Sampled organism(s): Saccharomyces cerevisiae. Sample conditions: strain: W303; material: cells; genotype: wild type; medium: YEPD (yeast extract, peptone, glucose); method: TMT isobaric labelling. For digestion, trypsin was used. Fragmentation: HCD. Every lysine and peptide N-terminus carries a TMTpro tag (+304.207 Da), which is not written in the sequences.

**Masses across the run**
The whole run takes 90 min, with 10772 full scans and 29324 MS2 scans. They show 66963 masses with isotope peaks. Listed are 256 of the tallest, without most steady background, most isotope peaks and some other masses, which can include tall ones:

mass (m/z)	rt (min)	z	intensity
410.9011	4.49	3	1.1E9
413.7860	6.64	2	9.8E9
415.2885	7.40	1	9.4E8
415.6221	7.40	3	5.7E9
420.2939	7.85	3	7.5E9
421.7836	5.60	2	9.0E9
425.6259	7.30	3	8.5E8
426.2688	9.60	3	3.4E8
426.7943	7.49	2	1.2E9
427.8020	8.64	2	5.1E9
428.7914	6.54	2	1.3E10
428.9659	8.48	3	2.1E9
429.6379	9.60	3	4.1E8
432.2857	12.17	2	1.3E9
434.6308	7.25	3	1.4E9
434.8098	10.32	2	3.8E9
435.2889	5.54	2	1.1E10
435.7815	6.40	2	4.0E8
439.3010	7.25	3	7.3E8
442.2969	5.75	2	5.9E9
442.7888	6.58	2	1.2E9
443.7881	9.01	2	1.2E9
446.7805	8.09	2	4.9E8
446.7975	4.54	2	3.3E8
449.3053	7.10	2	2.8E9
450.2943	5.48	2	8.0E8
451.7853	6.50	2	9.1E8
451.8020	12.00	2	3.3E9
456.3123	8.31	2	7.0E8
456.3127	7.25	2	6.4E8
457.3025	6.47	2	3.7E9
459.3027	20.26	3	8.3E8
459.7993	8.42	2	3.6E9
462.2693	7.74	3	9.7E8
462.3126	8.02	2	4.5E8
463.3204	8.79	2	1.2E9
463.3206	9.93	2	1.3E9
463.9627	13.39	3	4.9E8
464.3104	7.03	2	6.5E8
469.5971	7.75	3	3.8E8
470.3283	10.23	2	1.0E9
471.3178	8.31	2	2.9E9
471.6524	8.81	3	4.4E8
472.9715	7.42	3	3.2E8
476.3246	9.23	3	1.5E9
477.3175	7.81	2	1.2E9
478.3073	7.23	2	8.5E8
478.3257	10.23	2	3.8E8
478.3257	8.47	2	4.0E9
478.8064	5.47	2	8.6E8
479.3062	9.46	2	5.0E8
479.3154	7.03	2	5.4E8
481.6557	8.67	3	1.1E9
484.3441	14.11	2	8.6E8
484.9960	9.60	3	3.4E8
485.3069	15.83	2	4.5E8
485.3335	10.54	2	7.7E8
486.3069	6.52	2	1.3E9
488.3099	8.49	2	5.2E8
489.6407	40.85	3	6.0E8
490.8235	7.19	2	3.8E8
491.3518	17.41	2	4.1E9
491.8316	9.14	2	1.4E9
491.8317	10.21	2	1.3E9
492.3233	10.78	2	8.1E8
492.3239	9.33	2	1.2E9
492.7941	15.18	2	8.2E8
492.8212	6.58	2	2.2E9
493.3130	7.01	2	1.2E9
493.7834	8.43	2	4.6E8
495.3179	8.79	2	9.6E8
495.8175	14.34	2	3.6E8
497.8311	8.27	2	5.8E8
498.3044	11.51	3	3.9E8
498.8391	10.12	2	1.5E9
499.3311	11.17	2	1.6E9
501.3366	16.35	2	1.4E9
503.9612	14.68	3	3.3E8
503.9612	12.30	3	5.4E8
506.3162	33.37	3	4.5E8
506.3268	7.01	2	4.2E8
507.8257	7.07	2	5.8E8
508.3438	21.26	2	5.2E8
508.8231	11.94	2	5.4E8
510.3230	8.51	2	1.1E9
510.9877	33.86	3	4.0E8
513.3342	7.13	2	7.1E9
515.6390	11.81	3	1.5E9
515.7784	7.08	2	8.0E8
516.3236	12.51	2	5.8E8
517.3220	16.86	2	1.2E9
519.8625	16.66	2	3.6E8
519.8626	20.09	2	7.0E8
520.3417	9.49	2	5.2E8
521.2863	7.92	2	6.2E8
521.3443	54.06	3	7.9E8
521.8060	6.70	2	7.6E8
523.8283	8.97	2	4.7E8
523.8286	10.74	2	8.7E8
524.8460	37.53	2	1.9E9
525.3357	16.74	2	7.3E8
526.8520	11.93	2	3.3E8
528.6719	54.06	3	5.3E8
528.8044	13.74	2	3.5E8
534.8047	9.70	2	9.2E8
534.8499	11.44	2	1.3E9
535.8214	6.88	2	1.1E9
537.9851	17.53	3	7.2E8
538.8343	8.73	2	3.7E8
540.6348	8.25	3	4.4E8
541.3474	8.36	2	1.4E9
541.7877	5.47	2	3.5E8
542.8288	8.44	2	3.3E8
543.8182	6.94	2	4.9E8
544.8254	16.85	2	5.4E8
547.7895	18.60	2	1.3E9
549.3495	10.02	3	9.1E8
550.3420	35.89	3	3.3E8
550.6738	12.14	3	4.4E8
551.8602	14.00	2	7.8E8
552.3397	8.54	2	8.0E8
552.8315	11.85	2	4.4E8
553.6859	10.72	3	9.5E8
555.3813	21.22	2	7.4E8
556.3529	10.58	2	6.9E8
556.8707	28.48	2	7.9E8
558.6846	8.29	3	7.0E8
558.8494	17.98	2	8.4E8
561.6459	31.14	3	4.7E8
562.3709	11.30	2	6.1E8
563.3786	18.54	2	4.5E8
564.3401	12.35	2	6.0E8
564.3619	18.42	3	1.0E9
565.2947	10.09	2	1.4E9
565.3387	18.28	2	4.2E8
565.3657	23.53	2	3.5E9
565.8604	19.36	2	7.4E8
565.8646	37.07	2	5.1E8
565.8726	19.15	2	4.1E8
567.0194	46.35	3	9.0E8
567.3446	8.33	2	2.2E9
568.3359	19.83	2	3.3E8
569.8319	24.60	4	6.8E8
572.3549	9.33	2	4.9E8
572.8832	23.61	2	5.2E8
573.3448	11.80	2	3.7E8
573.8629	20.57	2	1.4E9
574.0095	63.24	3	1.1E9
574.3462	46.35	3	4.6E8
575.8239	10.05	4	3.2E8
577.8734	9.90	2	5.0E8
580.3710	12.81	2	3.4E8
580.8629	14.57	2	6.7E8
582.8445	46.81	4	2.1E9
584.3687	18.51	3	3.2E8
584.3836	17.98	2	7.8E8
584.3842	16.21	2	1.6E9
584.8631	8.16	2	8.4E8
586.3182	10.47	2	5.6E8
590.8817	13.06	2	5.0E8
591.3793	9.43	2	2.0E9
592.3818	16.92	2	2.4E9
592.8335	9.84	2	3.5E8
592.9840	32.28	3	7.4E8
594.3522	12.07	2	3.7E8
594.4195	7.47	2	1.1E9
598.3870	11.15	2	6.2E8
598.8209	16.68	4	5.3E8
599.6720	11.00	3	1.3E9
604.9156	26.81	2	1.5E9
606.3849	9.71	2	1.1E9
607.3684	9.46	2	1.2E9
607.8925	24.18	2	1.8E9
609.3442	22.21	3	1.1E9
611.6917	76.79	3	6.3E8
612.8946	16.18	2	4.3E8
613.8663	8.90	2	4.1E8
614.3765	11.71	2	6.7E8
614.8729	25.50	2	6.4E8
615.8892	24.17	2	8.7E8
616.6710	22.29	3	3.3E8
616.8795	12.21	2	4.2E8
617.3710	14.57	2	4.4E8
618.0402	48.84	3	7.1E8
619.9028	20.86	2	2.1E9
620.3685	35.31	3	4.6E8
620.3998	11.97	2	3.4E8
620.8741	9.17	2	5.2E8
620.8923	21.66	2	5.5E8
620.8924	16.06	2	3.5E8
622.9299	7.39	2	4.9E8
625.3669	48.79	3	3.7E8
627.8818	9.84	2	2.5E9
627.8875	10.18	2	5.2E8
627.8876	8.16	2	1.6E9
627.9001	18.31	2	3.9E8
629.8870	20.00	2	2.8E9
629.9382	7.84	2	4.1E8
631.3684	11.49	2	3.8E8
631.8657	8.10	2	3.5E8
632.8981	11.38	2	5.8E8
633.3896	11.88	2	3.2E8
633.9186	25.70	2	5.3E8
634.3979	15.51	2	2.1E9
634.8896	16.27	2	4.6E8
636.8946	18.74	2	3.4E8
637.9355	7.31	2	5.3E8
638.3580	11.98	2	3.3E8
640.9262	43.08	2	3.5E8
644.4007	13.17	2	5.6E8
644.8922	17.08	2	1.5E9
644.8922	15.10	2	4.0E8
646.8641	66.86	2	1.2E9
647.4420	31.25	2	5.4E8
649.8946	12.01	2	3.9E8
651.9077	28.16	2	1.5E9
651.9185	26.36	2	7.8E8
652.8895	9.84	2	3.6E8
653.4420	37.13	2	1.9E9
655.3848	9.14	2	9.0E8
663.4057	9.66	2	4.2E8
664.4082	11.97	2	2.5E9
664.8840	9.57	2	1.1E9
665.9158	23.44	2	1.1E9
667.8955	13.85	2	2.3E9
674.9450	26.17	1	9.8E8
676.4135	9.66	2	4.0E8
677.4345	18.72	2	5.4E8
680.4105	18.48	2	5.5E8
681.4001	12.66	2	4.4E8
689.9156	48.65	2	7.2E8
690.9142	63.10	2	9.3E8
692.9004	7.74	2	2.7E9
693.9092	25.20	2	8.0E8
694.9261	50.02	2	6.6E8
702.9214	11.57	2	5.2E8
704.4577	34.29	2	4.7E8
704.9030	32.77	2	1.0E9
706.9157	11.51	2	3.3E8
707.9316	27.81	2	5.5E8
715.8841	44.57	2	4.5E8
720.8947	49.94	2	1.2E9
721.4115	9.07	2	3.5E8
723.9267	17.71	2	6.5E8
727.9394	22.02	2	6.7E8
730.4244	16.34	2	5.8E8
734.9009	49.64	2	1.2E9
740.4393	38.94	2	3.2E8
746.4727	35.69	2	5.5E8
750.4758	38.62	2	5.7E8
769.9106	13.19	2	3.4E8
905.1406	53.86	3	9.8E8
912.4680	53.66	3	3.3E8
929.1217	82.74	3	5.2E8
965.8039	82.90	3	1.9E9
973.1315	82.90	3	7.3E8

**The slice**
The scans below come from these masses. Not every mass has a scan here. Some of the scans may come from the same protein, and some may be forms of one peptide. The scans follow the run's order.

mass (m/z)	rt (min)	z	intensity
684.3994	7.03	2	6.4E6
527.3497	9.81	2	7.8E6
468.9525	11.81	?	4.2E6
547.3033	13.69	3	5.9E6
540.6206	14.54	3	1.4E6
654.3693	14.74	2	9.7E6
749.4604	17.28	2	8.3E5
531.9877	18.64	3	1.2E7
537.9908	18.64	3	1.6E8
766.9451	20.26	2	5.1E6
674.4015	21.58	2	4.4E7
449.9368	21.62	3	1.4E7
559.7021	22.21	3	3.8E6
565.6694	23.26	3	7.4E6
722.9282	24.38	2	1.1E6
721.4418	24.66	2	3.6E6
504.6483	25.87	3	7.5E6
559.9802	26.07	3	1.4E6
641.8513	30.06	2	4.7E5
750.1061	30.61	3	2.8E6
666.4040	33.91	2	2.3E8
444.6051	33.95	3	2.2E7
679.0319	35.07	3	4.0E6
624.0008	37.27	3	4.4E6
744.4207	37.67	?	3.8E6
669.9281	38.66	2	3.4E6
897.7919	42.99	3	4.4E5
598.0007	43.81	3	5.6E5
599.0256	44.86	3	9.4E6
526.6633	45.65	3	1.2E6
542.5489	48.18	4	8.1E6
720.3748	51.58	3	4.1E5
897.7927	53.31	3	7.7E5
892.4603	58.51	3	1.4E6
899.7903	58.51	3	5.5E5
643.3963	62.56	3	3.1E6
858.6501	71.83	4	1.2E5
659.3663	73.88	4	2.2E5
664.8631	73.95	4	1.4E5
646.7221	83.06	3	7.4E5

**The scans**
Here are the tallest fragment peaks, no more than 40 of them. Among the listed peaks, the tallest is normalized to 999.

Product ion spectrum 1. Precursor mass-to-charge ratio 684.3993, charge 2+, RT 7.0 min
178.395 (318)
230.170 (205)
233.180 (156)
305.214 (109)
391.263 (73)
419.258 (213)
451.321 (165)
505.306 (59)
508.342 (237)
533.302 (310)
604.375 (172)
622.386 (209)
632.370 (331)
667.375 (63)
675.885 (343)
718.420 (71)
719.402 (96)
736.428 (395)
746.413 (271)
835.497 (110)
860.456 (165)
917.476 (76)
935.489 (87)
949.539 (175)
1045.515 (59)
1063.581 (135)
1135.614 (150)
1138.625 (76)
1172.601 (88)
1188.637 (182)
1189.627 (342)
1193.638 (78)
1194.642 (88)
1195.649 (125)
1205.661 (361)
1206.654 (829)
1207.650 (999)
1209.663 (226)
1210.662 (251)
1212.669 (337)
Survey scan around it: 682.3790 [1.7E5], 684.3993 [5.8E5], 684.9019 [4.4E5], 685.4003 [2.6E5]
Potential peptides:
  NNVNNGK 0.99
Source protein: Aminopeptidase Y (APE3, P37302)
Identified fragments:
451.321 → y1
508.342 → y2
622.386 → y3
736.428 → y4
835.497 → y5
949.539 → y6
419.258 → b1
533.302 → b2
632.370 → b3
746.413 → b4
860.456 → b5
917.476 → b6
718.420 → y4-18
719.402 → y4-17
391.263 → a1
505.306 → a2
604.375 → a3
675.885 → parent-17^2
305.214 → cleaved tag

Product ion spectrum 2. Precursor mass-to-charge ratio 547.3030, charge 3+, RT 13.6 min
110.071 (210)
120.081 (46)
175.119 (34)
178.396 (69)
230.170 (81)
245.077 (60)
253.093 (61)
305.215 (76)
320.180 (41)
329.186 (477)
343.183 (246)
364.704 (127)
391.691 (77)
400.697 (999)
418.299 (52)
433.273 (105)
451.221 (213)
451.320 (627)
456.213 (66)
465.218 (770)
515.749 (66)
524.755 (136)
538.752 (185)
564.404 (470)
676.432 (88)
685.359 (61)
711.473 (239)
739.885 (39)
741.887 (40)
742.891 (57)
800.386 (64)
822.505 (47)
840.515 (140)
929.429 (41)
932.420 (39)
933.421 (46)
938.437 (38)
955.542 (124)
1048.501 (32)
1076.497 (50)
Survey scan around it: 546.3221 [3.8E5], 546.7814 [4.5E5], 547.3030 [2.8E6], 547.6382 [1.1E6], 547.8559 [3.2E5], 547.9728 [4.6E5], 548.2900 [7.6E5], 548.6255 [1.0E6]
Potential peptides:
  QDHDEFLK 0.99
Source protein: Aromatic/aminoadipate aminotransferase 1 (ARO8, P53090)
Identified fragments:
451.320 → y1
564.404 → y2
711.473 → y3
840.515 → y4
955.542 → y5
433.273 → b1
685.359 → b3
343.183 → b3^2
800.386 → b4
400.697 → b4^2
929.429 → b5
465.218 → b5^2
1076.497 → b6
538.752 → b6^2
822.505 → y4-18
391.691 → b4-18^2
456.213 → b5-18^2
1048.501 → a6
245.077 → internal DE
253.093 → internal DH
110.071 → imm. H
120.081 → imm. F
305.215 → cleaved tag

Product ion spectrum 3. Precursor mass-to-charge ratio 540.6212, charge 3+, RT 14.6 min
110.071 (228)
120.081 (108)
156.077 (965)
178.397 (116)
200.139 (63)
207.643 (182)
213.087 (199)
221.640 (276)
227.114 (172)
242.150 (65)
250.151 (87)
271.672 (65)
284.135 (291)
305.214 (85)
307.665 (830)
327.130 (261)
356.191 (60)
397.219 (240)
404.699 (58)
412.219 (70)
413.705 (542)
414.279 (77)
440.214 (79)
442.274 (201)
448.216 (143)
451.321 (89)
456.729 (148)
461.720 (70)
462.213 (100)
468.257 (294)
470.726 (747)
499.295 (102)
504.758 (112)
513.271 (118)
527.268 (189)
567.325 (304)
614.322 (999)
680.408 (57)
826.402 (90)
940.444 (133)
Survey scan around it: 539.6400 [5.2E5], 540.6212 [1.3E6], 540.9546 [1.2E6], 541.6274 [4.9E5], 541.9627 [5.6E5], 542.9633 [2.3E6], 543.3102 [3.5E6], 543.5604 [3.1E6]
Potential peptides:
  HGDPDNIVALGAH 0.99
Source protein: Aminopeptidase Y (APE3, P37302)
Identified fragments:
156.077 → y1
227.114 → y2
284.135 → y3
397.219 → y4
468.257 → y5
567.325 → y6
680.408 → y7
442.274 → b1
221.640 → b1^2
499.295 → b2
250.151 → b2^2
614.322 → b3
307.665 → b3^2
356.191 → b4^2
826.402 → b5
413.705 → b5^2
940.444 → b6
470.726 → b6^2
527.268 → b7^2
404.699 → b5-18^2
461.720 → b6-18^2
462.213 → b6-17^2
414.279 → a1
213.087 → internal DP
242.150 → internal ALG
327.130 → internal PDN
440.214 → internal PDNI
110.071 → imm. H
305.214 → cleaved tag

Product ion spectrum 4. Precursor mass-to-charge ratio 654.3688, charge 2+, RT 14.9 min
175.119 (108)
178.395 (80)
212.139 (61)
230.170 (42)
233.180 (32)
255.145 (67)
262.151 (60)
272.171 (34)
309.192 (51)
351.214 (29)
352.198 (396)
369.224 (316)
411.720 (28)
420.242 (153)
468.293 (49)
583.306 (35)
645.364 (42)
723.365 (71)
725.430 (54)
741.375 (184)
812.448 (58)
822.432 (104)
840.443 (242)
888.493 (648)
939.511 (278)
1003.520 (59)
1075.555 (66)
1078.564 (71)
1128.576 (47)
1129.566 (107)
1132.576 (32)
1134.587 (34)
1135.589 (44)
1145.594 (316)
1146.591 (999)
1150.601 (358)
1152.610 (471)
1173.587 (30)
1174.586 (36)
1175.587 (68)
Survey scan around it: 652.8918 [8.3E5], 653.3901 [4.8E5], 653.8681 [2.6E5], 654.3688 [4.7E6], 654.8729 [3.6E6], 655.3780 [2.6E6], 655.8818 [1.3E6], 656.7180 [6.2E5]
Potential peptides:
  DYASVVPPR 0.99
Source protein: Aminopeptidase Y (APE3, P37302)
Identified fragments:
175.119 → y1
272.171 → y2
369.224 → y3
468.293 → y4
725.430 → y7
888.493 → y8
420.242 → b1
583.306 → b2
741.375 → b4
840.443 → b5
939.511 → b6
255.145 → y2-17
351.214 → y3-18
352.198 → y3-17
723.365 → b4-18
822.432 → b5-18
812.448 → a5
645.364 → parent-18^2

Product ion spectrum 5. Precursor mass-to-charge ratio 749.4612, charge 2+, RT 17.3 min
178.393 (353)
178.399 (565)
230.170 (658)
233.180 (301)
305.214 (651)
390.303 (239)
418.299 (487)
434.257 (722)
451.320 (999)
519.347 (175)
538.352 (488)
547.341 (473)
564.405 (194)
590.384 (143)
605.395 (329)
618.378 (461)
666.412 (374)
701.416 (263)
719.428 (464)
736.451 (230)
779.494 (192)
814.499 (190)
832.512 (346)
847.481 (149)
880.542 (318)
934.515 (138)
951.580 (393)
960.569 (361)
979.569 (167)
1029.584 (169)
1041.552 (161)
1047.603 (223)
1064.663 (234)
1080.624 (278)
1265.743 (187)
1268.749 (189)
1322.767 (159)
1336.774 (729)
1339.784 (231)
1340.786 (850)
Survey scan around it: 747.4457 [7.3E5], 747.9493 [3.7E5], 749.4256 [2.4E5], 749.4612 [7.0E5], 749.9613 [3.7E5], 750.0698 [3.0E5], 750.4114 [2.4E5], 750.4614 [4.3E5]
Potential peptides:
  ITAQESIK 0.75
  ITAEQSIK 0.25
Two adjacent residues could be the other way round.
Source protein: Protein SPA2 (SPA2, P23201), if the peptide is right
Identified fragments for the leading candidate:
451.320 → y1
564.405 → y2
979.569 → y6
1080.624 → y7
418.299 → b1
519.347 → b2
590.384 → b3
847.481 → b5
934.515 → b6
1047.603 → b7
701.416 → b4-17
1029.584 → b7-18
390.303 → a1
305.214 → cleaved tag

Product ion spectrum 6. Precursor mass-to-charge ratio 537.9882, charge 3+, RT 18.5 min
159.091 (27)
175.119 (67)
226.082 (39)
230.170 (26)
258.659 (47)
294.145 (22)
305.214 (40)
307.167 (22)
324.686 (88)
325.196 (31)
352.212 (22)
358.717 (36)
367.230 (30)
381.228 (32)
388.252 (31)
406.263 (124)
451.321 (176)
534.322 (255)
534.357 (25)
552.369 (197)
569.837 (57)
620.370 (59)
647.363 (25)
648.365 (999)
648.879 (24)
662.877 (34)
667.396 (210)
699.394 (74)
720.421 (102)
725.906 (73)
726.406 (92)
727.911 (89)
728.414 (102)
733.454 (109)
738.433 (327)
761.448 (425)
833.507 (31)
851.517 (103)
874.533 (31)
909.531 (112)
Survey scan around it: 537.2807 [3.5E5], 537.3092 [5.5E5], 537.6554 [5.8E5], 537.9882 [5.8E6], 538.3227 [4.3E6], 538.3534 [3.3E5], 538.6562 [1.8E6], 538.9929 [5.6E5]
Potential peptides:
  TQNIIADTK 0.99
Source protein: Aminopeptidase Y (APE3, P37302)
Identified fragments:
451.321 → y1
552.369 → y2
667.396 → y3
738.433 → y4
851.517 → y5
406.263 → b1
534.322 → b2
648.365 → b3
761.448 → b4
874.533 → b5
534.357 → y2-18
325.196 → y3-18^2
720.421 → y4-18
833.507 → y5-18
620.370 → a3
733.454 → a4
305.214 → cleaved tag

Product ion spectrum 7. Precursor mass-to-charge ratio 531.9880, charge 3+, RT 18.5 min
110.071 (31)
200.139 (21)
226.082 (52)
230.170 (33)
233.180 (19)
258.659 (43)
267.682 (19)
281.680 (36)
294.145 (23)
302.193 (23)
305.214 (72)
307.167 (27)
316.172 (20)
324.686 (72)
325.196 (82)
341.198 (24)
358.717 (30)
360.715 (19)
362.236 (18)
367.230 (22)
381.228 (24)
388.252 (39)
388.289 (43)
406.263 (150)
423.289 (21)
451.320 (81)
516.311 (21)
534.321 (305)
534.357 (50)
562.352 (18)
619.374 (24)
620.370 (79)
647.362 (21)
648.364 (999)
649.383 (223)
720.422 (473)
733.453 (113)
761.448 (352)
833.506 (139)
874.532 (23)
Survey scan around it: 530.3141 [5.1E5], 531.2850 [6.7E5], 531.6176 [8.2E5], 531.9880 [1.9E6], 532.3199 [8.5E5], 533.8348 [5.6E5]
Compared with scan 6, this peptide measures about 18.00 Da lighter. Recurring here: that scan's b1, b2, b3, b4, b5 and y1. Moved by the same mass: that scan's y2 to 534.357, y3 to 649.383, y4 to 720.422, y5 to 833.506.
Potential peptides:
  TQNIIADT[-18.0106]K 0.90
Source protein: Aminopeptidase Y (APE3, P37302)
Identified fragments:
451.320 → y1
534.357 → y2
267.682 → y2^2
649.383 → y3
325.196 → y3^2
720.422 → y4
360.715 → y4^2
833.506 → y5
406.263 → b1
534.321 → b2
648.364 → b3
761.448 → b4
874.532 → b5
516.311 → b2-18
620.370 → a3
733.453 → a4
305.214 → cleaved tag

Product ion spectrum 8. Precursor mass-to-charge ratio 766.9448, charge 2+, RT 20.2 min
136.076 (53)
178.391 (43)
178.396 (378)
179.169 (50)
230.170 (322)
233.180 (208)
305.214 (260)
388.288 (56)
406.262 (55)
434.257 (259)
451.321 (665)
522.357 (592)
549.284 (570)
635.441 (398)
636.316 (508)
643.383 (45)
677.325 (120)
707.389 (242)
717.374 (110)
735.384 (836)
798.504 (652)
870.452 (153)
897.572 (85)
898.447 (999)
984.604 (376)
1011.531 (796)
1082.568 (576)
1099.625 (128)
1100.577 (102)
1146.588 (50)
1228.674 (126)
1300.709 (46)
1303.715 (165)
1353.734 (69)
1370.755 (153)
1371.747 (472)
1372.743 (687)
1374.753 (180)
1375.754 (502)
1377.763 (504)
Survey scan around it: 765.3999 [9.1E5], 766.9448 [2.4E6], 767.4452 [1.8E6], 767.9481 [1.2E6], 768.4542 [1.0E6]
Potential peptides:
  EDSVYLAK 0.99
Source protein: Protein BMH1 (BMH1, P29311) (or a close relative)
Identified fragments:
451.321 → y1
522.357 → y2
635.441 → y3
798.504 → y4
897.572 → y5
984.604 → y6
1099.625 → y7
434.257 → b1
549.284 → b2
636.316 → b3
735.384 → b4
898.447 → b5
1011.531 → b6
1082.568 → b7
717.374 → b4-18
406.262 → a1
707.389 → a4
870.452 → a5
136.076 → imm. Y
305.214 → cleaved tag

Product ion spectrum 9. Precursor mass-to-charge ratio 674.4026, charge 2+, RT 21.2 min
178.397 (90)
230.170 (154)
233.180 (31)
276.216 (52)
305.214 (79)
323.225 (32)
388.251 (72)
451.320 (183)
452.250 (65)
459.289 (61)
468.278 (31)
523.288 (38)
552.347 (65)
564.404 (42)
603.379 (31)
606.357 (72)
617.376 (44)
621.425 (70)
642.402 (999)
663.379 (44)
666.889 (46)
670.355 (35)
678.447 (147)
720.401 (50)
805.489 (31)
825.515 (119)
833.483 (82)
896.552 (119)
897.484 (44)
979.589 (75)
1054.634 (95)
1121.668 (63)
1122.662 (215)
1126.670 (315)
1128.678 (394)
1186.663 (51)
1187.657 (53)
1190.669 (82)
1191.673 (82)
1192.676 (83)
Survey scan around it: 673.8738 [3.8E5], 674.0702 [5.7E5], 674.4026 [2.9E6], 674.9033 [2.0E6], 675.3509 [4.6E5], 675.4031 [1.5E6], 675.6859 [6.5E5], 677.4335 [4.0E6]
Potential peptides:
  M[+15.9949]AFGGLK 0.99
Source protein: Cytochrome c isoform 1 (CYC1, P00044)
Identified fragments:
451.320 → y1
564.404 → y2
621.425 → y3
678.447 → y4
825.515 → y5
896.552 → y6
452.250 → b1
523.288 → b2
670.355 → b3
897.484 → b6
459.289 → b2-64
606.357 → b3-64
663.379 → b4-64
720.401 → b5-64
833.483 → b6-64
642.402 → parent-64^2
305.214 → cleaved tag

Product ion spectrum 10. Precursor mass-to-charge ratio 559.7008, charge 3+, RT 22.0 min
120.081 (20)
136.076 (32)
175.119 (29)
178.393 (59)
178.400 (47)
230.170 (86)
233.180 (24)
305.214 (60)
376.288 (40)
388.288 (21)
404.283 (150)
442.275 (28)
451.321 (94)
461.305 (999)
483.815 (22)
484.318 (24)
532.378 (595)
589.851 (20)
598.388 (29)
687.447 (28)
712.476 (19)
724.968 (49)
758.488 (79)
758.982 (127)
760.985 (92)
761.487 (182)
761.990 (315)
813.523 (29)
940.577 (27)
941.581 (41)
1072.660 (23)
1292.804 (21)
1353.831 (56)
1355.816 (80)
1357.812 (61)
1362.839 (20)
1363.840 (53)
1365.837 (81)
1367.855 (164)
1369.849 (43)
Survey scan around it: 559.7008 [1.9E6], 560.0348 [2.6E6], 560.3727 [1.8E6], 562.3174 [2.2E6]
Potential peptides:
  KGATLFK 0.90
Source protein: Cytochrome c isoform 1 (CYC1, P00044) (or a close relative)
Identified fragments:
451.321 → y1
598.388 → y2
940.577 → y6
483.815 → b4^2
120.081 → imm. F
305.214 → cleaved tag
484.318 → b4^2+i

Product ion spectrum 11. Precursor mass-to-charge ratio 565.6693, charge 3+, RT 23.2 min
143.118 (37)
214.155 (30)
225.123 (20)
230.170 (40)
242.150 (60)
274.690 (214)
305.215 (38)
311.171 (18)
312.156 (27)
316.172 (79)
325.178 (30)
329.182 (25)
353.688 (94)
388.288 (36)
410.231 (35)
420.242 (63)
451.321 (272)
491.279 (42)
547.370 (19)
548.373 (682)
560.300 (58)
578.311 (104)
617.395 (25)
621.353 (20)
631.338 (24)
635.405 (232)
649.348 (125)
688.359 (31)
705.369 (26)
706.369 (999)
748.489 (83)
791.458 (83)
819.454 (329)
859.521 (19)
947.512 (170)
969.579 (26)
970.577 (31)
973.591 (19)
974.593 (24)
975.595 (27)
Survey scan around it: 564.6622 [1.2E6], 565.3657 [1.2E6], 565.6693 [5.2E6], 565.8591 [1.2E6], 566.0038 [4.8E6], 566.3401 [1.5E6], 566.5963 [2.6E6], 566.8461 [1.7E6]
Potential peptides:
  SEQGILNTPK 0.99
Source protein: SED5-binding protein 2 (SFB2, P53953)
Identified fragments:
451.321 → y1
548.373 → y2
274.690 → y2^2
649.348 → b3
706.369 → b4
819.454 → b5
859.521 → y5-17
631.338 → b3-18
688.359 → b4-18
621.353 → a3
791.458 → a5
311.171 → internal LNT-18
329.182 → internal LNT
305.215 → cleaved tag

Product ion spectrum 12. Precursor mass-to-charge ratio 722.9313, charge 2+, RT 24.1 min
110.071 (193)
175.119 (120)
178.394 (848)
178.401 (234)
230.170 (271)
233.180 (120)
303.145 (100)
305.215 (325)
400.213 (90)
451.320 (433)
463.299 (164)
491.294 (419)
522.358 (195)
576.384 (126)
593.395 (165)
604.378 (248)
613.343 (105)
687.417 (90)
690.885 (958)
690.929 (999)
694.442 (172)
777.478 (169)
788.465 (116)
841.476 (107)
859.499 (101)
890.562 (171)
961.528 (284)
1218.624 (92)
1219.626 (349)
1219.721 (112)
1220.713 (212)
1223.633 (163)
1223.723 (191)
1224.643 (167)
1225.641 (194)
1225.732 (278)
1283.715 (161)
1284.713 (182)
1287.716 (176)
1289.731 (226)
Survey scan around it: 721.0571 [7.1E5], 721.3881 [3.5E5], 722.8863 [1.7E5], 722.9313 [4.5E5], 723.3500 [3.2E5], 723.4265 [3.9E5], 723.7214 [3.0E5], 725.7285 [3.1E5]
Potential peptides:
  WIM[+15.9949]TAAK 0.99
Source protein: Invertase 2 (SUC2, P00724)
Identified fragments:
451.320 → y1
522.358 → y2
593.395 → y3
694.442 → y4
841.476 → y5
491.294 → b1
604.378 → b2
777.478 → y5-64
890.562 → y6-64
687.417 → b3-64
788.465 → b4-64
859.499 → b5-64
463.299 → a1
576.384 → a2
690.929 → parent-64^2
305.215 → cleaved tag

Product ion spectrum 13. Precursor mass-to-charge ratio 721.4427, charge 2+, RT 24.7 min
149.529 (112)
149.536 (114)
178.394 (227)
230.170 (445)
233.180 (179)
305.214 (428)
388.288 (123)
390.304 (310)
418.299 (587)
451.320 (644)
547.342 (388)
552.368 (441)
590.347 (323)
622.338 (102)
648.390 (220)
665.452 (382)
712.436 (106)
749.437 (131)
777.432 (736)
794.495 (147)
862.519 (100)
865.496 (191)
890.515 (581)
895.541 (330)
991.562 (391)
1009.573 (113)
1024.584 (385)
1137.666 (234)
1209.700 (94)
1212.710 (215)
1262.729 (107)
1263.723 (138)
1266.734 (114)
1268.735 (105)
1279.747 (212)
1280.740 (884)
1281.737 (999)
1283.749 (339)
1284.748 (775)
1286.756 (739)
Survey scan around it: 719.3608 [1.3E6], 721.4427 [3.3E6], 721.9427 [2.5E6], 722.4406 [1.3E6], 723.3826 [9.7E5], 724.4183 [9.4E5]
Potential peptides:
  IETELTK 0.99
Source protein: Protein BMH1 (BMH1, P29311) (or a close relative)
Identified fragments:
451.320 → y1
552.368 → y2
665.452 → y3
794.495 → y4
895.541 → y5
1024.584 → y6
418.299 → b1
547.342 → b2
648.390 → b3
777.432 → b4
890.515 → b5
991.562 → b6
390.304 → a1
749.437 → a4
862.519 → a5
712.436 → parent-18^2
305.214 → cleaved tag

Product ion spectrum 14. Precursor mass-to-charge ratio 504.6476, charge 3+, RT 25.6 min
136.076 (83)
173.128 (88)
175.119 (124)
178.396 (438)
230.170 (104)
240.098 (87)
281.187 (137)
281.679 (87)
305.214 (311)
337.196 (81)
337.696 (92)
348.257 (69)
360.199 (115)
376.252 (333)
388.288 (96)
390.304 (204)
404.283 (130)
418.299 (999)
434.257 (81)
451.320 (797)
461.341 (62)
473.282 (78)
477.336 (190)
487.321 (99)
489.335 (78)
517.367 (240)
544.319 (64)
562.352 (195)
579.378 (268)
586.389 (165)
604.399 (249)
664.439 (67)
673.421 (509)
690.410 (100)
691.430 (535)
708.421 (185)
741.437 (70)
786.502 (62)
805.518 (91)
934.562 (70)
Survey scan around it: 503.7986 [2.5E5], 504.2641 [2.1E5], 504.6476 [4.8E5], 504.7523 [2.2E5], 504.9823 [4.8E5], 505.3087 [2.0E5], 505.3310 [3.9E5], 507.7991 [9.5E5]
Potential peptides:
  IVSSIEQK 0.99
Source protein: Protein BMH1 (BMH1, P29311) (or a close relative)
Identified fragments:
451.320 → y1
579.378 → y2
708.421 → y3
418.299 → b1
517.367 → b2
604.399 → b3
691.430 → b4
562.352 → y2-17
281.679 → y2-17^2
690.410 → y3-18
586.389 → b3-18
673.421 → b4-18
786.502 → b5-18
390.304 → a1
305.214 → cleaved tag

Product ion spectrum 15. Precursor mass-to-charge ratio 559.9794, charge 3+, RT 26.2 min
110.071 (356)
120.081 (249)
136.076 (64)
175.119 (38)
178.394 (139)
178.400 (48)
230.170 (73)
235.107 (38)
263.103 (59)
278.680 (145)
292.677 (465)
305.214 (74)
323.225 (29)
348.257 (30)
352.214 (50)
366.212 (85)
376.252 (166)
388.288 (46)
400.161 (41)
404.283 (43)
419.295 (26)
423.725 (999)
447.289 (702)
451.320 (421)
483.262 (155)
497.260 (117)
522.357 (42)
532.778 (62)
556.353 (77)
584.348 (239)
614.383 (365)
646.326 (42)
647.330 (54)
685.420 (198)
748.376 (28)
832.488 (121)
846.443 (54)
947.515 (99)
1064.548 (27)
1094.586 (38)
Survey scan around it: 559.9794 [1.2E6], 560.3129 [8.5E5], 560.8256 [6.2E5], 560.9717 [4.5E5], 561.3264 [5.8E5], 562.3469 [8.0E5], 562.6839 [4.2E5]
Potential peptides:
  AAHFDFAYK 0.99
Source protein: Uncharacterized protein YDR239C (YDR239C, Q03780)
Identified fragments:
451.320 → y1
614.383 → y2
685.420 → y3
832.488 → y4
947.515 → y5
1094.586 → y6
376.252 → b1
447.289 → b2
584.348 → b3
292.677 → b3^2
366.212 → b4^2
846.443 → b5
423.725 → b5^2
497.260 → b6^2
1064.548 → b7
532.778 → b7^2
348.257 → a1
419.295 → a2
556.353 → a3
235.107 → internal AY
263.103 → internal FD
400.161 → internal HFD
110.071 → imm. H
120.081 → imm. F
136.076 → imm. Y
305.214 → cleaved tag

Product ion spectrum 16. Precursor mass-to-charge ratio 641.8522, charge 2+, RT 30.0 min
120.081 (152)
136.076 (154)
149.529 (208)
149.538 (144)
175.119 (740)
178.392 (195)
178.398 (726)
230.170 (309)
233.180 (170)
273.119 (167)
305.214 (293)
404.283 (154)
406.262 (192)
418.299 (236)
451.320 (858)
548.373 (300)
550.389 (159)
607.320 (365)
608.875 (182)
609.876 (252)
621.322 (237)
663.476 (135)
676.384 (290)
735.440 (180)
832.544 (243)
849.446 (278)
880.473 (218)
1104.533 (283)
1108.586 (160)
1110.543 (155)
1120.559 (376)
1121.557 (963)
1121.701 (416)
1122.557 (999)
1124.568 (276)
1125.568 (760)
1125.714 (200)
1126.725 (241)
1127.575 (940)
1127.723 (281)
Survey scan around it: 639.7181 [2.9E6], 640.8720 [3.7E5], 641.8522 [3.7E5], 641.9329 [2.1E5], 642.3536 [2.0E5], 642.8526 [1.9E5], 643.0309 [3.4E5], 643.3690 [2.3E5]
Potential peptides:
  ELEFGLDR 0.95
Source protein: Mitogen-activated protein kinase SLT2/MPK1 (SLT2, Q00772)
Identified fragments:
175.119 → y1
607.320 → y5
849.446 → y7
676.384 → b3
880.473 → b5
1108.586 → b7
273.119 → y2-17
406.262 → a1
120.081 → imm. F
305.214 → cleaved tag

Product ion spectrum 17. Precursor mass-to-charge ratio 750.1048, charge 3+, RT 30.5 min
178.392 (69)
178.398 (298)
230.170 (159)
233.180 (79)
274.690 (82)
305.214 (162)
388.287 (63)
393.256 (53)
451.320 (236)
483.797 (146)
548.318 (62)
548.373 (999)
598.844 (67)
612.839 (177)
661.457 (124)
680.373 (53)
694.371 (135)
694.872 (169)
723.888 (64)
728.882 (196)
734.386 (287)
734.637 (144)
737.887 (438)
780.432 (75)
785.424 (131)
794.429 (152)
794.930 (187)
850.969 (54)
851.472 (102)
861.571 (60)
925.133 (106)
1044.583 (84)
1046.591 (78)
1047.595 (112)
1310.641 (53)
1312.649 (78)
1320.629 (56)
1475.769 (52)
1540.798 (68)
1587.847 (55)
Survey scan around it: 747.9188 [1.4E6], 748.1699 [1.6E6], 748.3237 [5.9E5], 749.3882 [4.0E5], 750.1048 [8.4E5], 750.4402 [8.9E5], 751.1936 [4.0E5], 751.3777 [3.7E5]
Potential peptides:
  KNDEEYSLLPK 0.99
Source protein: Protein SPT2 (SPT2, P06843)
Identified fragments:
451.320 → y1
548.373 → y2
274.690 → y2^2
661.457 → y3
861.571 → y5
483.797 → b3^2
548.318 → b4^2
612.839 → b5^2
694.371 → b6^2
737.887 → b7^2
1587.847 → b8
794.429 → b8^2
850.969 → b9^2
728.882 → b7-18^2
785.424 → b8-18^2
305.214 → cleaved tag
694.872 → b6^2+i
794.930 → b8^2+i
851.472 → b9^2+i

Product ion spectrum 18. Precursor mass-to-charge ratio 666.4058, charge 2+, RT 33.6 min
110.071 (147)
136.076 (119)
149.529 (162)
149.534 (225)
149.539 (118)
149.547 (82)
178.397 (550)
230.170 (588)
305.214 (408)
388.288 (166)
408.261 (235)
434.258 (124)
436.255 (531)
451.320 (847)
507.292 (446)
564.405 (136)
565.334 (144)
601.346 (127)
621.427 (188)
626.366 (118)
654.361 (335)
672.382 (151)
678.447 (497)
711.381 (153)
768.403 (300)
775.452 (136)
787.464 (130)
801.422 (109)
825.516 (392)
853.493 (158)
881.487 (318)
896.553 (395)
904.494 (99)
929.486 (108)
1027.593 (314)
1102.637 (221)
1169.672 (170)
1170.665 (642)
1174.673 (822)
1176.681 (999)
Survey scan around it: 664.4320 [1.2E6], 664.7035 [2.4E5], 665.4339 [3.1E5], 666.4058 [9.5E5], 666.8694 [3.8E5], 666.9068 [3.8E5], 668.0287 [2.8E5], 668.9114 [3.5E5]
Against scan 9, this peptide measures about 15.99 Da lighter. The peaks in common include scan 9's y1, y2, y3, y4, y5 and y6. Moved by the same mass: that scan's b1 to 436.255, b2 to 507.292, b3 to 654.361, b6 to 881.487.
Potential peptides:
  MAFGGLK 0.99
Source protein: Cytochrome c isoform 1 (CYC1, P00044)
Identified fragments:
451.320 → y1
564.405 → y2
621.427 → y3
678.447 → y4
825.516 → y5
896.553 → y6
436.255 → b1
507.292 → b2
654.361 → b3
711.381 → b4
768.403 → b5
881.487 → b6
408.261 → a1
626.366 → a3
853.493 → a6
305.214 → cleaved tag

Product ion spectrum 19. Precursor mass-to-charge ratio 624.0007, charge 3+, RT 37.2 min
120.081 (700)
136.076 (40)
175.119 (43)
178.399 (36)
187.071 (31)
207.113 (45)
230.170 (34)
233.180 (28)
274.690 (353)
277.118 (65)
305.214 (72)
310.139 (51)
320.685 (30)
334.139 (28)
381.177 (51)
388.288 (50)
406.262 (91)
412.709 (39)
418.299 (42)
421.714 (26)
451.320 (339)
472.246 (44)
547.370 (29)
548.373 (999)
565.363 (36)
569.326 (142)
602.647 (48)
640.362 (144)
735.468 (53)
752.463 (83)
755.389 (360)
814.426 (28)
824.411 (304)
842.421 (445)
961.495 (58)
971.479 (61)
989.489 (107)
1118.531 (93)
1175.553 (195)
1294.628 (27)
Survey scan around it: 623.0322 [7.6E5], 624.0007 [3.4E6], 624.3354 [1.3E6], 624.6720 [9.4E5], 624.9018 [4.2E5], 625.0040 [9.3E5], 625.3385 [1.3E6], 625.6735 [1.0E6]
Potential peptides:
  TYADSFEGFPK 0.99
Source protein: Aminopeptidase Y (APE3, P37302)
Identified fragments:
451.320 → y1
548.373 → y2
274.690 → y2^2
752.463 → y4
406.262 → b1
569.326 → b2
640.362 → b3
755.389 → b4
842.421 → b5
989.489 → b6
1118.531 → b7
1175.553 → b8
824.411 → b5-18
971.479 → b6-18
814.426 → a5
961.495 → a6
187.071 → internal AD
277.118 → internal FE
334.139 → internal FEG
120.081 → imm. F
136.076 → imm. Y
305.214 → cleaved tag

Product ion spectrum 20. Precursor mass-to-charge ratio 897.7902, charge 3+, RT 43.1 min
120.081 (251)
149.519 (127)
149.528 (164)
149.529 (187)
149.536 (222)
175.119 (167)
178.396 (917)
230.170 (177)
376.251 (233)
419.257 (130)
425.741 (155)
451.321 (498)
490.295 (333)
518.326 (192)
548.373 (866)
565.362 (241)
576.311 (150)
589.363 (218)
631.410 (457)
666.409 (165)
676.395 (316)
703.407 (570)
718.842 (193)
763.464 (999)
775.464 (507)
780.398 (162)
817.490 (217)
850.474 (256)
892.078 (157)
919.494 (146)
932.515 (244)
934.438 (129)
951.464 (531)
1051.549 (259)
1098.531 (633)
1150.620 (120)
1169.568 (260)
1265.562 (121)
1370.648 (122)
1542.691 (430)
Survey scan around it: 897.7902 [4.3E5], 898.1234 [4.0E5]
Potential peptides:
  NVLWDENNM[+15.9949]SEYLTNPK 0.99
Source protein: Cytochrome c isoform 1 (CYC1, P00044)
Identified fragments:
451.321 → y1
548.373 → y2
763.464 → y4
419.257 → b1
518.326 → b2
631.410 → b3
817.490 → b4
932.515 → b5

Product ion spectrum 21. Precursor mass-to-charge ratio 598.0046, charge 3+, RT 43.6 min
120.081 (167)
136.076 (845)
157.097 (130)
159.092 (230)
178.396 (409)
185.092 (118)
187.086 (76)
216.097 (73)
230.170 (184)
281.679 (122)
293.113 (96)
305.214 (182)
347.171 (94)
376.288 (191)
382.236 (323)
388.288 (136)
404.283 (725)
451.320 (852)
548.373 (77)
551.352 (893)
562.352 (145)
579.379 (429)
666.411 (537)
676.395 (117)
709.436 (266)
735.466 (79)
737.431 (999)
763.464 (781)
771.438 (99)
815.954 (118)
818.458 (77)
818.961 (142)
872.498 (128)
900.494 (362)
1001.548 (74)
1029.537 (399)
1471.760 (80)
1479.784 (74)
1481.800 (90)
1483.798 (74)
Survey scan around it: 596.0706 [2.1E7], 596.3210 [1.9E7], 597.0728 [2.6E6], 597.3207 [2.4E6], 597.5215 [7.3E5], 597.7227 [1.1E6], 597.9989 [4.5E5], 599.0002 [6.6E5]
Potential peptides:
  VFWYEPSQK 0.99
Source protein: Invertase 2 (SUC2, P00724)
Identified fragments:
451.320 → y1
579.379 → y2
666.411 → y3
763.464 → y4
382.236 → y4^2
404.283 → b1
551.352 → b2
737.431 → b3
900.494 → b4
1029.537 → b5
562.352 → y2-17
281.679 → y2-17^2
376.288 → a1
709.436 → a3
872.498 → a4
1001.548 → a5
157.097 → internal PS-28
185.092 → internal PS
216.097 → internal SQ
293.113 → internal YE
120.081 → imm. F
136.076 → imm. Y
159.092 → imm. W
305.214 → cleaved tag

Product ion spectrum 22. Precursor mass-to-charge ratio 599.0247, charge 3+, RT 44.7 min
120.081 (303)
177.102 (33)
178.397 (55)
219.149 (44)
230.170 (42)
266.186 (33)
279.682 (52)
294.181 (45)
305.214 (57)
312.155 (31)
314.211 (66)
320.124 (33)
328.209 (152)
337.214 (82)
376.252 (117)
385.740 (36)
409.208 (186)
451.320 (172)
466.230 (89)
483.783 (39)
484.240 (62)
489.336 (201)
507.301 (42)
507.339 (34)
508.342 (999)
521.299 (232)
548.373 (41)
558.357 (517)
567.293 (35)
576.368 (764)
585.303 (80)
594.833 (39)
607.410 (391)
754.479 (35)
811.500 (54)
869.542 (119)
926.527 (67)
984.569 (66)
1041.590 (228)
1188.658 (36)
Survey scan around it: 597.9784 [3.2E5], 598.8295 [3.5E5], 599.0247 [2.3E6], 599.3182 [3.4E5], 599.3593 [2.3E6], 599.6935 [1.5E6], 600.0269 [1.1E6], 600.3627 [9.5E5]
Potential peptides:
  ALSPPVDGFVGK 0.99
Source protein: Aminopeptidase Y (APE3, P37302)
Identified fragments:
451.320 → y1
508.342 → y2
607.410 → y3
754.479 → y4
811.500 → y5
926.527 → y6
376.252 → b1
489.336 → b2
576.368 → b3
869.542 → b6
984.569 → b7
1041.590 → b8
1188.658 → b9
558.357 → b3-18
548.373 → a3
294.181 → internal PPV
312.155 → internal PVD
320.124 → internal DGF
409.208 → internal PPVD
466.230 → internal PPVDG
120.081 → imm. F
305.214 → cleaved tag

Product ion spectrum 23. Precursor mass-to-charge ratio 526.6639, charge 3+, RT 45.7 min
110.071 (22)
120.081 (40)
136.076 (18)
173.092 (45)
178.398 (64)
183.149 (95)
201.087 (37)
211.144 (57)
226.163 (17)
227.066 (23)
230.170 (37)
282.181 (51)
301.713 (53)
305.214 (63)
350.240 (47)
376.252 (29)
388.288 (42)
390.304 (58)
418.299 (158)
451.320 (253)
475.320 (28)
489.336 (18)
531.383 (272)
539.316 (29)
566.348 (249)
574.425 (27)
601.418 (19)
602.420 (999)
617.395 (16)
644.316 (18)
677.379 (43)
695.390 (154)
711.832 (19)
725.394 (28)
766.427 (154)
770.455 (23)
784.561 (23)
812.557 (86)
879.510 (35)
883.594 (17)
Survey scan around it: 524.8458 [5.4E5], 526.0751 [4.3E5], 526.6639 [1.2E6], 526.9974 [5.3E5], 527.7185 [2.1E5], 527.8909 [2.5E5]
Potential peptides:
  ILAPLAEDK 0.99
Source protein: Aspartate-semialdehyde dehydrogenase (HOM2, P13663)
Identified fragments:
451.320 → y1
226.163 → y1^2
566.348 → y2
695.390 → y3
766.427 → y4
879.510 → y5
418.299 → b1
531.383 → b2
602.420 → b3
812.557 → b5
883.594 → b6
677.379 → y3-18
390.304 → a1
574.425 → a3
784.561 → a5
173.092 → internal AE-28
183.149 → internal PL-28
201.087 → internal AE
211.144 → internal PL
282.181 → internal LAP
305.214 → cleaved tag

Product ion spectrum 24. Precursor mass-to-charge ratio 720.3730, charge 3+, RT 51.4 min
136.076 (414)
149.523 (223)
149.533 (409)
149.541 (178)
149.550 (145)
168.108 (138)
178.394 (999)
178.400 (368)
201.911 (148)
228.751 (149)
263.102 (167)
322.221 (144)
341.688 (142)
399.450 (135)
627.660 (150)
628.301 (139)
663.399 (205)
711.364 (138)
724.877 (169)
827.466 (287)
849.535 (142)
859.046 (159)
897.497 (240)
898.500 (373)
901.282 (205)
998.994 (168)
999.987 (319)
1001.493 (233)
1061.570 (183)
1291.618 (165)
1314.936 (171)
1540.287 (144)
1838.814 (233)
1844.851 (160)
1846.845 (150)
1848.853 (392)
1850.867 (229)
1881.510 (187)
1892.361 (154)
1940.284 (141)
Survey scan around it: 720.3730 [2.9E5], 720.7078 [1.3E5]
Potential peptides: not identified

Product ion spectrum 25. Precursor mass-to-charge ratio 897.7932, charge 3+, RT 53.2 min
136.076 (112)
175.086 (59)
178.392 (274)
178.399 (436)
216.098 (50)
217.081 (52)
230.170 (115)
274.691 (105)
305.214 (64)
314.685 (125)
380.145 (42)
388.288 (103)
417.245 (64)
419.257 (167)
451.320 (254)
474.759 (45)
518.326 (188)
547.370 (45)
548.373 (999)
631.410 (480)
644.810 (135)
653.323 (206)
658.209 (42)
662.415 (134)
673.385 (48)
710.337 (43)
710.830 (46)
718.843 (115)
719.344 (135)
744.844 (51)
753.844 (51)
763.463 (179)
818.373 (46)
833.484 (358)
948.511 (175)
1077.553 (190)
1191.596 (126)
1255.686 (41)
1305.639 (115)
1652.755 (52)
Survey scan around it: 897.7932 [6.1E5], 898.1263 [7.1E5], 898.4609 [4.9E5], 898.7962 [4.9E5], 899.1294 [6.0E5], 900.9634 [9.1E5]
Same precursor as scan 20, but 10 min later. A modification may sit on another residue here, which would move the fragments between the two sites. Recurring here: scan 20's b1, b2, b3, y1, y2 and y4.
Potential peptides:
  NVLW[+15.9949]DENNMSEYLTNPK 0.99
Source protein: Cytochrome c isoform 1 (CYC1, P00044)
Identified fragments:
451.320 → y1
548.373 → y2
274.691 → y2^2
662.415 → y3
763.463 → y4
1255.686 → y8
419.257 → b1
518.326 → b2
631.410 → b3
833.484 → b4
948.511 → b5
1077.553 → b6
1191.596 → b7
1305.639 → b8
1652.755 → b11
216.098 → internal TN
217.081 → internal SE
380.145 → internal SEY
136.076 → imm. Y
305.214 → cleaved tag

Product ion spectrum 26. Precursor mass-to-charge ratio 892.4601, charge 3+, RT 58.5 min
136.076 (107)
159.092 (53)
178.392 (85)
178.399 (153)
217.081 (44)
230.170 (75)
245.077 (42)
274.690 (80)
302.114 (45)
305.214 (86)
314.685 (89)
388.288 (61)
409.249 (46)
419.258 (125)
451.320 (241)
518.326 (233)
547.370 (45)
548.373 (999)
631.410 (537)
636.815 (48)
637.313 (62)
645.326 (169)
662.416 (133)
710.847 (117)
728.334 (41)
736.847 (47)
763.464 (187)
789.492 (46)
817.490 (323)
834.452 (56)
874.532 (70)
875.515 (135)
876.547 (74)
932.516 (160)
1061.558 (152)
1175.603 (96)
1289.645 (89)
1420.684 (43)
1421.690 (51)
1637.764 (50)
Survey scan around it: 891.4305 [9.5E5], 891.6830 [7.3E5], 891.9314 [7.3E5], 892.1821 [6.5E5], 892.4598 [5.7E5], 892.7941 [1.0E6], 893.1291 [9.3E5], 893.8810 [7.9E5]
Against scan 20, the neutral mass is about 15.99 Da lighter. The peaks in common include scan 20's b1, b2, b3, b4, b5, y1, y2 and y4.
Potential peptides:
  NVLWDENNMSEYLTNPK 0.99
Source protein: Cytochrome c isoform 1 (CYC1, P00044)
Identified fragments:
451.320 → y1
548.373 → y2
274.690 → y2^2
662.416 → y3
763.464 → y4
876.547 → y5
419.258 → b1
518.326 → b2
631.410 → b3
817.490 → b4
932.516 → b5
1061.558 → b6
1175.603 → b7
1289.645 → b8
1420.684 → b9
789.492 → a4
217.081 → internal SE
245.077 → internal DE
302.114 → internal WD
136.076 → imm. Y
159.092 → imm. W
305.214 → cleaved tag
1421.690 → b9+i

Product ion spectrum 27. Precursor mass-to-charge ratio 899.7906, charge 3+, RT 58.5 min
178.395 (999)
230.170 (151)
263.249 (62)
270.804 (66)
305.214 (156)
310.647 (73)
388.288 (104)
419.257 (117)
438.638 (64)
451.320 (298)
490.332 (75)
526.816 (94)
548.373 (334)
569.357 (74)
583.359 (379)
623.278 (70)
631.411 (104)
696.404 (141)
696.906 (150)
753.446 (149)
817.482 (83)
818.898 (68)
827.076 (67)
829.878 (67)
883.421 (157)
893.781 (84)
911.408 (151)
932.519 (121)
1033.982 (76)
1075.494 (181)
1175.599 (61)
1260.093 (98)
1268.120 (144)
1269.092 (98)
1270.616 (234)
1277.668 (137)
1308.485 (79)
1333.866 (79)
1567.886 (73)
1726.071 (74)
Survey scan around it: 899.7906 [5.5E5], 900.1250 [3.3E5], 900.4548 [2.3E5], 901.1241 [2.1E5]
Against scan 26, this peptide measures about 21.99 Da heavier. Recurring here: scan 26's b1, b3, b4, b5, b7, y1 and y2.
Potential peptides:
  NVLWDENNMSEYLTNPK with a sodium ion in place of a proton (+21.982 Da) (unlocalised) 0.90
Source protein: Cytochrome c isoform 1 (CYC1, P00044)
Identified fragments:
451.320 → y1
548.373 → y2
1277.668 → y8
818.898 → y11^2
883.421 → y12^2
1033.982 → y14^2
419.257 → b1
631.411 → b3
817.482 → b4
932.519 → b5
1175.599 → b7
490.332 → a2
893.781 → parent-18^3
305.214 → cleaved tag

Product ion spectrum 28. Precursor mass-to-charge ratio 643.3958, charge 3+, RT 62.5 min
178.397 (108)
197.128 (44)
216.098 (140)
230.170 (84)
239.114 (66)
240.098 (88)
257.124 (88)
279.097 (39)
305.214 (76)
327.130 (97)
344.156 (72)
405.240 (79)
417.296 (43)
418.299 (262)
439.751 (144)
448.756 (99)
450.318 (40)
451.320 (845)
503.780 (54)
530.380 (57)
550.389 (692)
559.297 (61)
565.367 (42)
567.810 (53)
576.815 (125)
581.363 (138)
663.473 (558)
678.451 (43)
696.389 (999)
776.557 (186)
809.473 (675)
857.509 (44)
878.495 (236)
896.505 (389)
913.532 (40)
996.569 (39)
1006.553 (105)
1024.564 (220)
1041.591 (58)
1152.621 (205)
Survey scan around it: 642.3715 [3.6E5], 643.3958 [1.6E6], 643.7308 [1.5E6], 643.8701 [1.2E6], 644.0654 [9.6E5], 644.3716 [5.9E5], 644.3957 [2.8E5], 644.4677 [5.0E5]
Potential peptides:
  IYDLSQQILVK 0.99
Source protein: Ribosome biogenesis protein ERB1 (ERB1, Q04660)
Identified fragments:
451.320 → y1
550.389 → y2
663.473 → y3
776.557 → y4
418.299 → b1
581.363 → b2
696.389 → b3
809.473 → b4
896.505 → b5
1024.564 → b6
1152.621 → b7
878.495 → b5-18
1006.553 → b6-18
996.569 → a6
216.098 → internal SQ
257.124 → internal QQ
279.097 → internal YD
344.156 → internal SQQ
305.214 → cleaved tag

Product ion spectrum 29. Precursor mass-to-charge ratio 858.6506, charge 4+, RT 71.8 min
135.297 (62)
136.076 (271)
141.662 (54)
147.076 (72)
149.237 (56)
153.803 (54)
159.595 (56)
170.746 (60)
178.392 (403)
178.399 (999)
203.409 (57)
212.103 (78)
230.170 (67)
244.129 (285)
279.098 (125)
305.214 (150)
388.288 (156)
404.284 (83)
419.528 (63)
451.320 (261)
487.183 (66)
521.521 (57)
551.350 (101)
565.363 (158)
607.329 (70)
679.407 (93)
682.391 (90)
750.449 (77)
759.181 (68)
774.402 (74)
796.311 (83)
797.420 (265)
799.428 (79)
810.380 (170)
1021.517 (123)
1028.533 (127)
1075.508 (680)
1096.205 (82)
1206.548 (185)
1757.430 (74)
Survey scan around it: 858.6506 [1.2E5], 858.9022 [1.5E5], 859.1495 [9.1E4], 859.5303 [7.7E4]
Potential peptides:
  VFMDYDMMASPNYEYEIYDANNK 0.99
Source protein: Aminopeptidase Y (APE3, P37302)
Identified fragments:
451.320 → y1
565.363 → y2
679.407 → y3
750.449 → y4
1028.533 → y6
404.284 → b1
551.350 → b2
682.391 → b3
797.420 → b4
1075.508 → b6
1206.548 → b7
796.311 → internal PNYEYE
136.076 → imm. Y
305.214 → cleaved tag

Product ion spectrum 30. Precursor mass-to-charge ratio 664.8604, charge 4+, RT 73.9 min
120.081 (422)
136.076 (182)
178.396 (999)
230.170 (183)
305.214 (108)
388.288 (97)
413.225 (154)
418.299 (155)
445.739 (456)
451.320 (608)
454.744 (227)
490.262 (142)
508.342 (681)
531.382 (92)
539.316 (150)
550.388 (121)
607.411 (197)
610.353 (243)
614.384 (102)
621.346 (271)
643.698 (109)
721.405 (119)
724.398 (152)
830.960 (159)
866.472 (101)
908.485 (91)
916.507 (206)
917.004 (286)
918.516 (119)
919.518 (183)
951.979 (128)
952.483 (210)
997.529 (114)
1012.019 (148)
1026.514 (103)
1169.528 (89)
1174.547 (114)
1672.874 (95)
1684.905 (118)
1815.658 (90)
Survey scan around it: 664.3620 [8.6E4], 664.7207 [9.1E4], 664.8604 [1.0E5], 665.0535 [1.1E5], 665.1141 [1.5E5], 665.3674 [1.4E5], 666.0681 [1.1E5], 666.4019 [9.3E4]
Compared with scan 22, this peptide measures about 861.36 Da heavier. Shared peaks include that scan's y1, y2 and y3.
Potential peptides:
  SFANTTAFALSPPVDGFVGK and a sodium ion in place of a proton (+21.982 Da), position not fixed by the fragments 0.90
Source protein: Aminopeptidase Y (APE3, P37302)
Identified fragments:
451.320 → y1
508.342 → y2
607.411 → y3
621.346 → y9^2
721.405 → y11^2
916.507 → y15^2
539.316 → b2
610.353 → b3
724.398 → b4
997.529 → b7
908.485 → b6-18
120.081 → imm. F
305.214 → cleaved tag
917.004 → y15^2+i

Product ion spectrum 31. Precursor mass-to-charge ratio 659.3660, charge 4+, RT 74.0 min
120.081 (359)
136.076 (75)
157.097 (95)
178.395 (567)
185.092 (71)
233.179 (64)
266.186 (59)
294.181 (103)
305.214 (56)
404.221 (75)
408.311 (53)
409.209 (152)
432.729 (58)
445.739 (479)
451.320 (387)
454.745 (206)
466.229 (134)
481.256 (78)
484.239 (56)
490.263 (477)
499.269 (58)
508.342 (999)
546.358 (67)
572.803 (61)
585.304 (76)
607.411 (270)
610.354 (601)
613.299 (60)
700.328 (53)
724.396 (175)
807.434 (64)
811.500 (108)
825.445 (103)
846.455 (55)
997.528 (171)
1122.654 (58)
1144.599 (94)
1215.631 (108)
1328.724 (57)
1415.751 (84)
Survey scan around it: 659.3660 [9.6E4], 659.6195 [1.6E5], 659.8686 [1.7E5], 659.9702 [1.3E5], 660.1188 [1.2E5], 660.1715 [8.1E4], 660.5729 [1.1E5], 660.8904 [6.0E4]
Compared with scan 30, this peptide measures about 21.98 Da lighter. Shared peaks include that scan's b3, b4, b7, y1, y2 and y3.
Potential peptides:
  SFANTTAFALSPPVDGFVGK 0.99
Source protein: Aminopeptidase Y (APE3, P37302)
Identified fragments:
451.320 → y1
508.342 → y2
607.411 → y3
811.500 → y5
1122.654 → y8
610.354 → b3
724.396 → b4
825.445 → b5
997.528 → b7
1144.599 → b8
1215.631 → b9
1328.724 → b10
1415.751 → b11
807.434 → b5-18
157.097 → internal VG
185.092 → internal SP
294.181 → internal PPV
409.209 → internal PPVD
466.229 → internal PPVDG
613.299 → internal PPVDGF
120.081 → imm. F
305.214 → cleaved tag

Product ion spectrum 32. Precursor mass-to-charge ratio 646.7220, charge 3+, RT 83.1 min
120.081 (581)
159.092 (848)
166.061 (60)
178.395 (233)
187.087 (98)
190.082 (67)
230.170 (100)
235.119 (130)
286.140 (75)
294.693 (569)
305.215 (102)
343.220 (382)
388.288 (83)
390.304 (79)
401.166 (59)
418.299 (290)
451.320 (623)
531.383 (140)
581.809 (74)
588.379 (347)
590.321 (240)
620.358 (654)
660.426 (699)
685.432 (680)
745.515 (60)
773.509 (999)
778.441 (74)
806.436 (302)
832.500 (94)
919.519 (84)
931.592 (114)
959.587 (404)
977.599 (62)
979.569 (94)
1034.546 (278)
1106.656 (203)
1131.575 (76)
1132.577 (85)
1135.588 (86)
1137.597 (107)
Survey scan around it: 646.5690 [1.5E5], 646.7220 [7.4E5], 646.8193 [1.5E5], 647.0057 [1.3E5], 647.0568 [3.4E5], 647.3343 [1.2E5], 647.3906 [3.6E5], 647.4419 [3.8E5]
Potential peptides:
  LLEIWFFPHK 0.99
Source protein: S-adenosylmethionine decarboxylase proenzyme (SPE2, P21182)
Identified fragments:
451.320 → y1
588.379 → y2
294.693 → y2^2
685.432 → y3
343.220 → y3^2
832.500 → y4
979.569 → y5
418.299 → b1
531.383 → b2
660.426 → b3
773.509 → b4
959.587 → b5
1106.656 → b6
390.304 → a1
745.515 → a4
931.592 → a5
235.119 → internal PH
120.081 → imm. F
159.092 → imm. W
305.215 → cleaved tag

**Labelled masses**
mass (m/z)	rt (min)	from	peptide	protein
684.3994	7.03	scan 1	NNVNNGK	APE3
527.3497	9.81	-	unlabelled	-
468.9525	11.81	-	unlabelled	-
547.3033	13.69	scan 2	QDHDEFLK	ARO8
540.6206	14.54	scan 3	HGDPDNIVALGAH	APE3
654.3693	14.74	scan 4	DYASVVPPR	APE3
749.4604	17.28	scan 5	ITAQESIK (uncertain)	SPA2, if the peptide is right
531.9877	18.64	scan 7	TQNIIADT[-18.0106]K	APE3
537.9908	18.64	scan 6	TQNIIADTK	APE3
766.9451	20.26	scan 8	EDSVYLAK	BMH1 (or a close relative)
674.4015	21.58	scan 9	M[+15.9949]AFGGLK	CYC1
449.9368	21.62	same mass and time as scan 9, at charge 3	M[+15.9949]AFGGLK	CYC1
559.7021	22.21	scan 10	KGATLFK	CYC1 (or a close relative)
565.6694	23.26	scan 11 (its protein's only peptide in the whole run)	SEQGILNTPK	SFB2 (rests on one peptide)
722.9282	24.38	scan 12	WIM[+15.9949]TAAK	SUC2
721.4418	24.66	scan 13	IETELTK	BMH1 (or a close relative)
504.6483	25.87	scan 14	IVSSIEQK	BMH1 (or a close relative)
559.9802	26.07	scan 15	AAHFDFAYK	YDR239C
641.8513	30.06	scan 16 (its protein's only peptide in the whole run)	ELEFGLDR	SLT2 (rests on one peptide)
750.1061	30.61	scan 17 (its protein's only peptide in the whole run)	KNDEEYSLLPK	SPT2 (rests on one peptide)
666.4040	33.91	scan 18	MAFGGLK	CYC1
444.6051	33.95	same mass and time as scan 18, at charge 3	MAFGGLK	CYC1
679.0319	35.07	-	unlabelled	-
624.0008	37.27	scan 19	TYADSFEGFPK	APE3
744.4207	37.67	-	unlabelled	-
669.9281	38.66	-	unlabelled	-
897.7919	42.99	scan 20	NVLWDENNM[+15.9949]SEYLTNPK	CYC1
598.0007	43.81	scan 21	VFWYEPSQK	SUC2
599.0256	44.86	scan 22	ALSPPVDGFVGK	APE3
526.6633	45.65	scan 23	ILAPLAEDK	HOM2
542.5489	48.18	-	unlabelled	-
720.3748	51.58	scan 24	unlabelled	-
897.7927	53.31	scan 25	NVLW[+15.9949]DENNMSEYLTNPK	CYC1
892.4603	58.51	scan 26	NVLWDENNMSEYLTNPK	CYC1
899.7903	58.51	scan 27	NVLWDENNMSEYLTNPK plus a sodium ion in place of a proton (+21.982 Da), site not determined	CYC1
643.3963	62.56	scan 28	IYDLSQQILVK	ERB1
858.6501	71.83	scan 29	VFMDYDMMASPNYEYEIYDANNK	APE3
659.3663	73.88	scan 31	SFANTTAFALSPPVDGFVGK	APE3
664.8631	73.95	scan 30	SFANTTAFALSPPVDGFVGK, carrying a sodium ion in place of a proton (+21.982 Da) at an undetermined site	APE3
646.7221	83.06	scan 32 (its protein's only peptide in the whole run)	LLEIWFFPHK	SPE2 (rests on one peptide)

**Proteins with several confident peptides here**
- Scans 1, 3, 4, 6, 7, 19, 22, 29, 30 and 31: 8 peptides of Aminopeptidase Y (APE3, P37302). These scans cover residues 159-178, 191-199, 293-314, 382-404, 459-465 and 499-509 of its 537 residues.
- Scans 8, 13 and 14: 3 peptides of Protein BMH1 (BMH1, P29311). These scans cover residues 6-13, 63-70 and 91-97 of its 267 residues. Each could also come from a close relative.
- Scans 9, 10, 18, 20, 25, 26 and 27: 3 peptides of Cytochrome c isoform 1 (CYC1, P00044). These scans cover residues 11-17, 62-78 and 86-92 of its 109 residues. 1 of the peptides could also come from a close relative.
- Scans 12 and 21: 2 peptides of Invertase 2 (SUC2, P00724). These scans cover residues 174-189 of its 532 residues.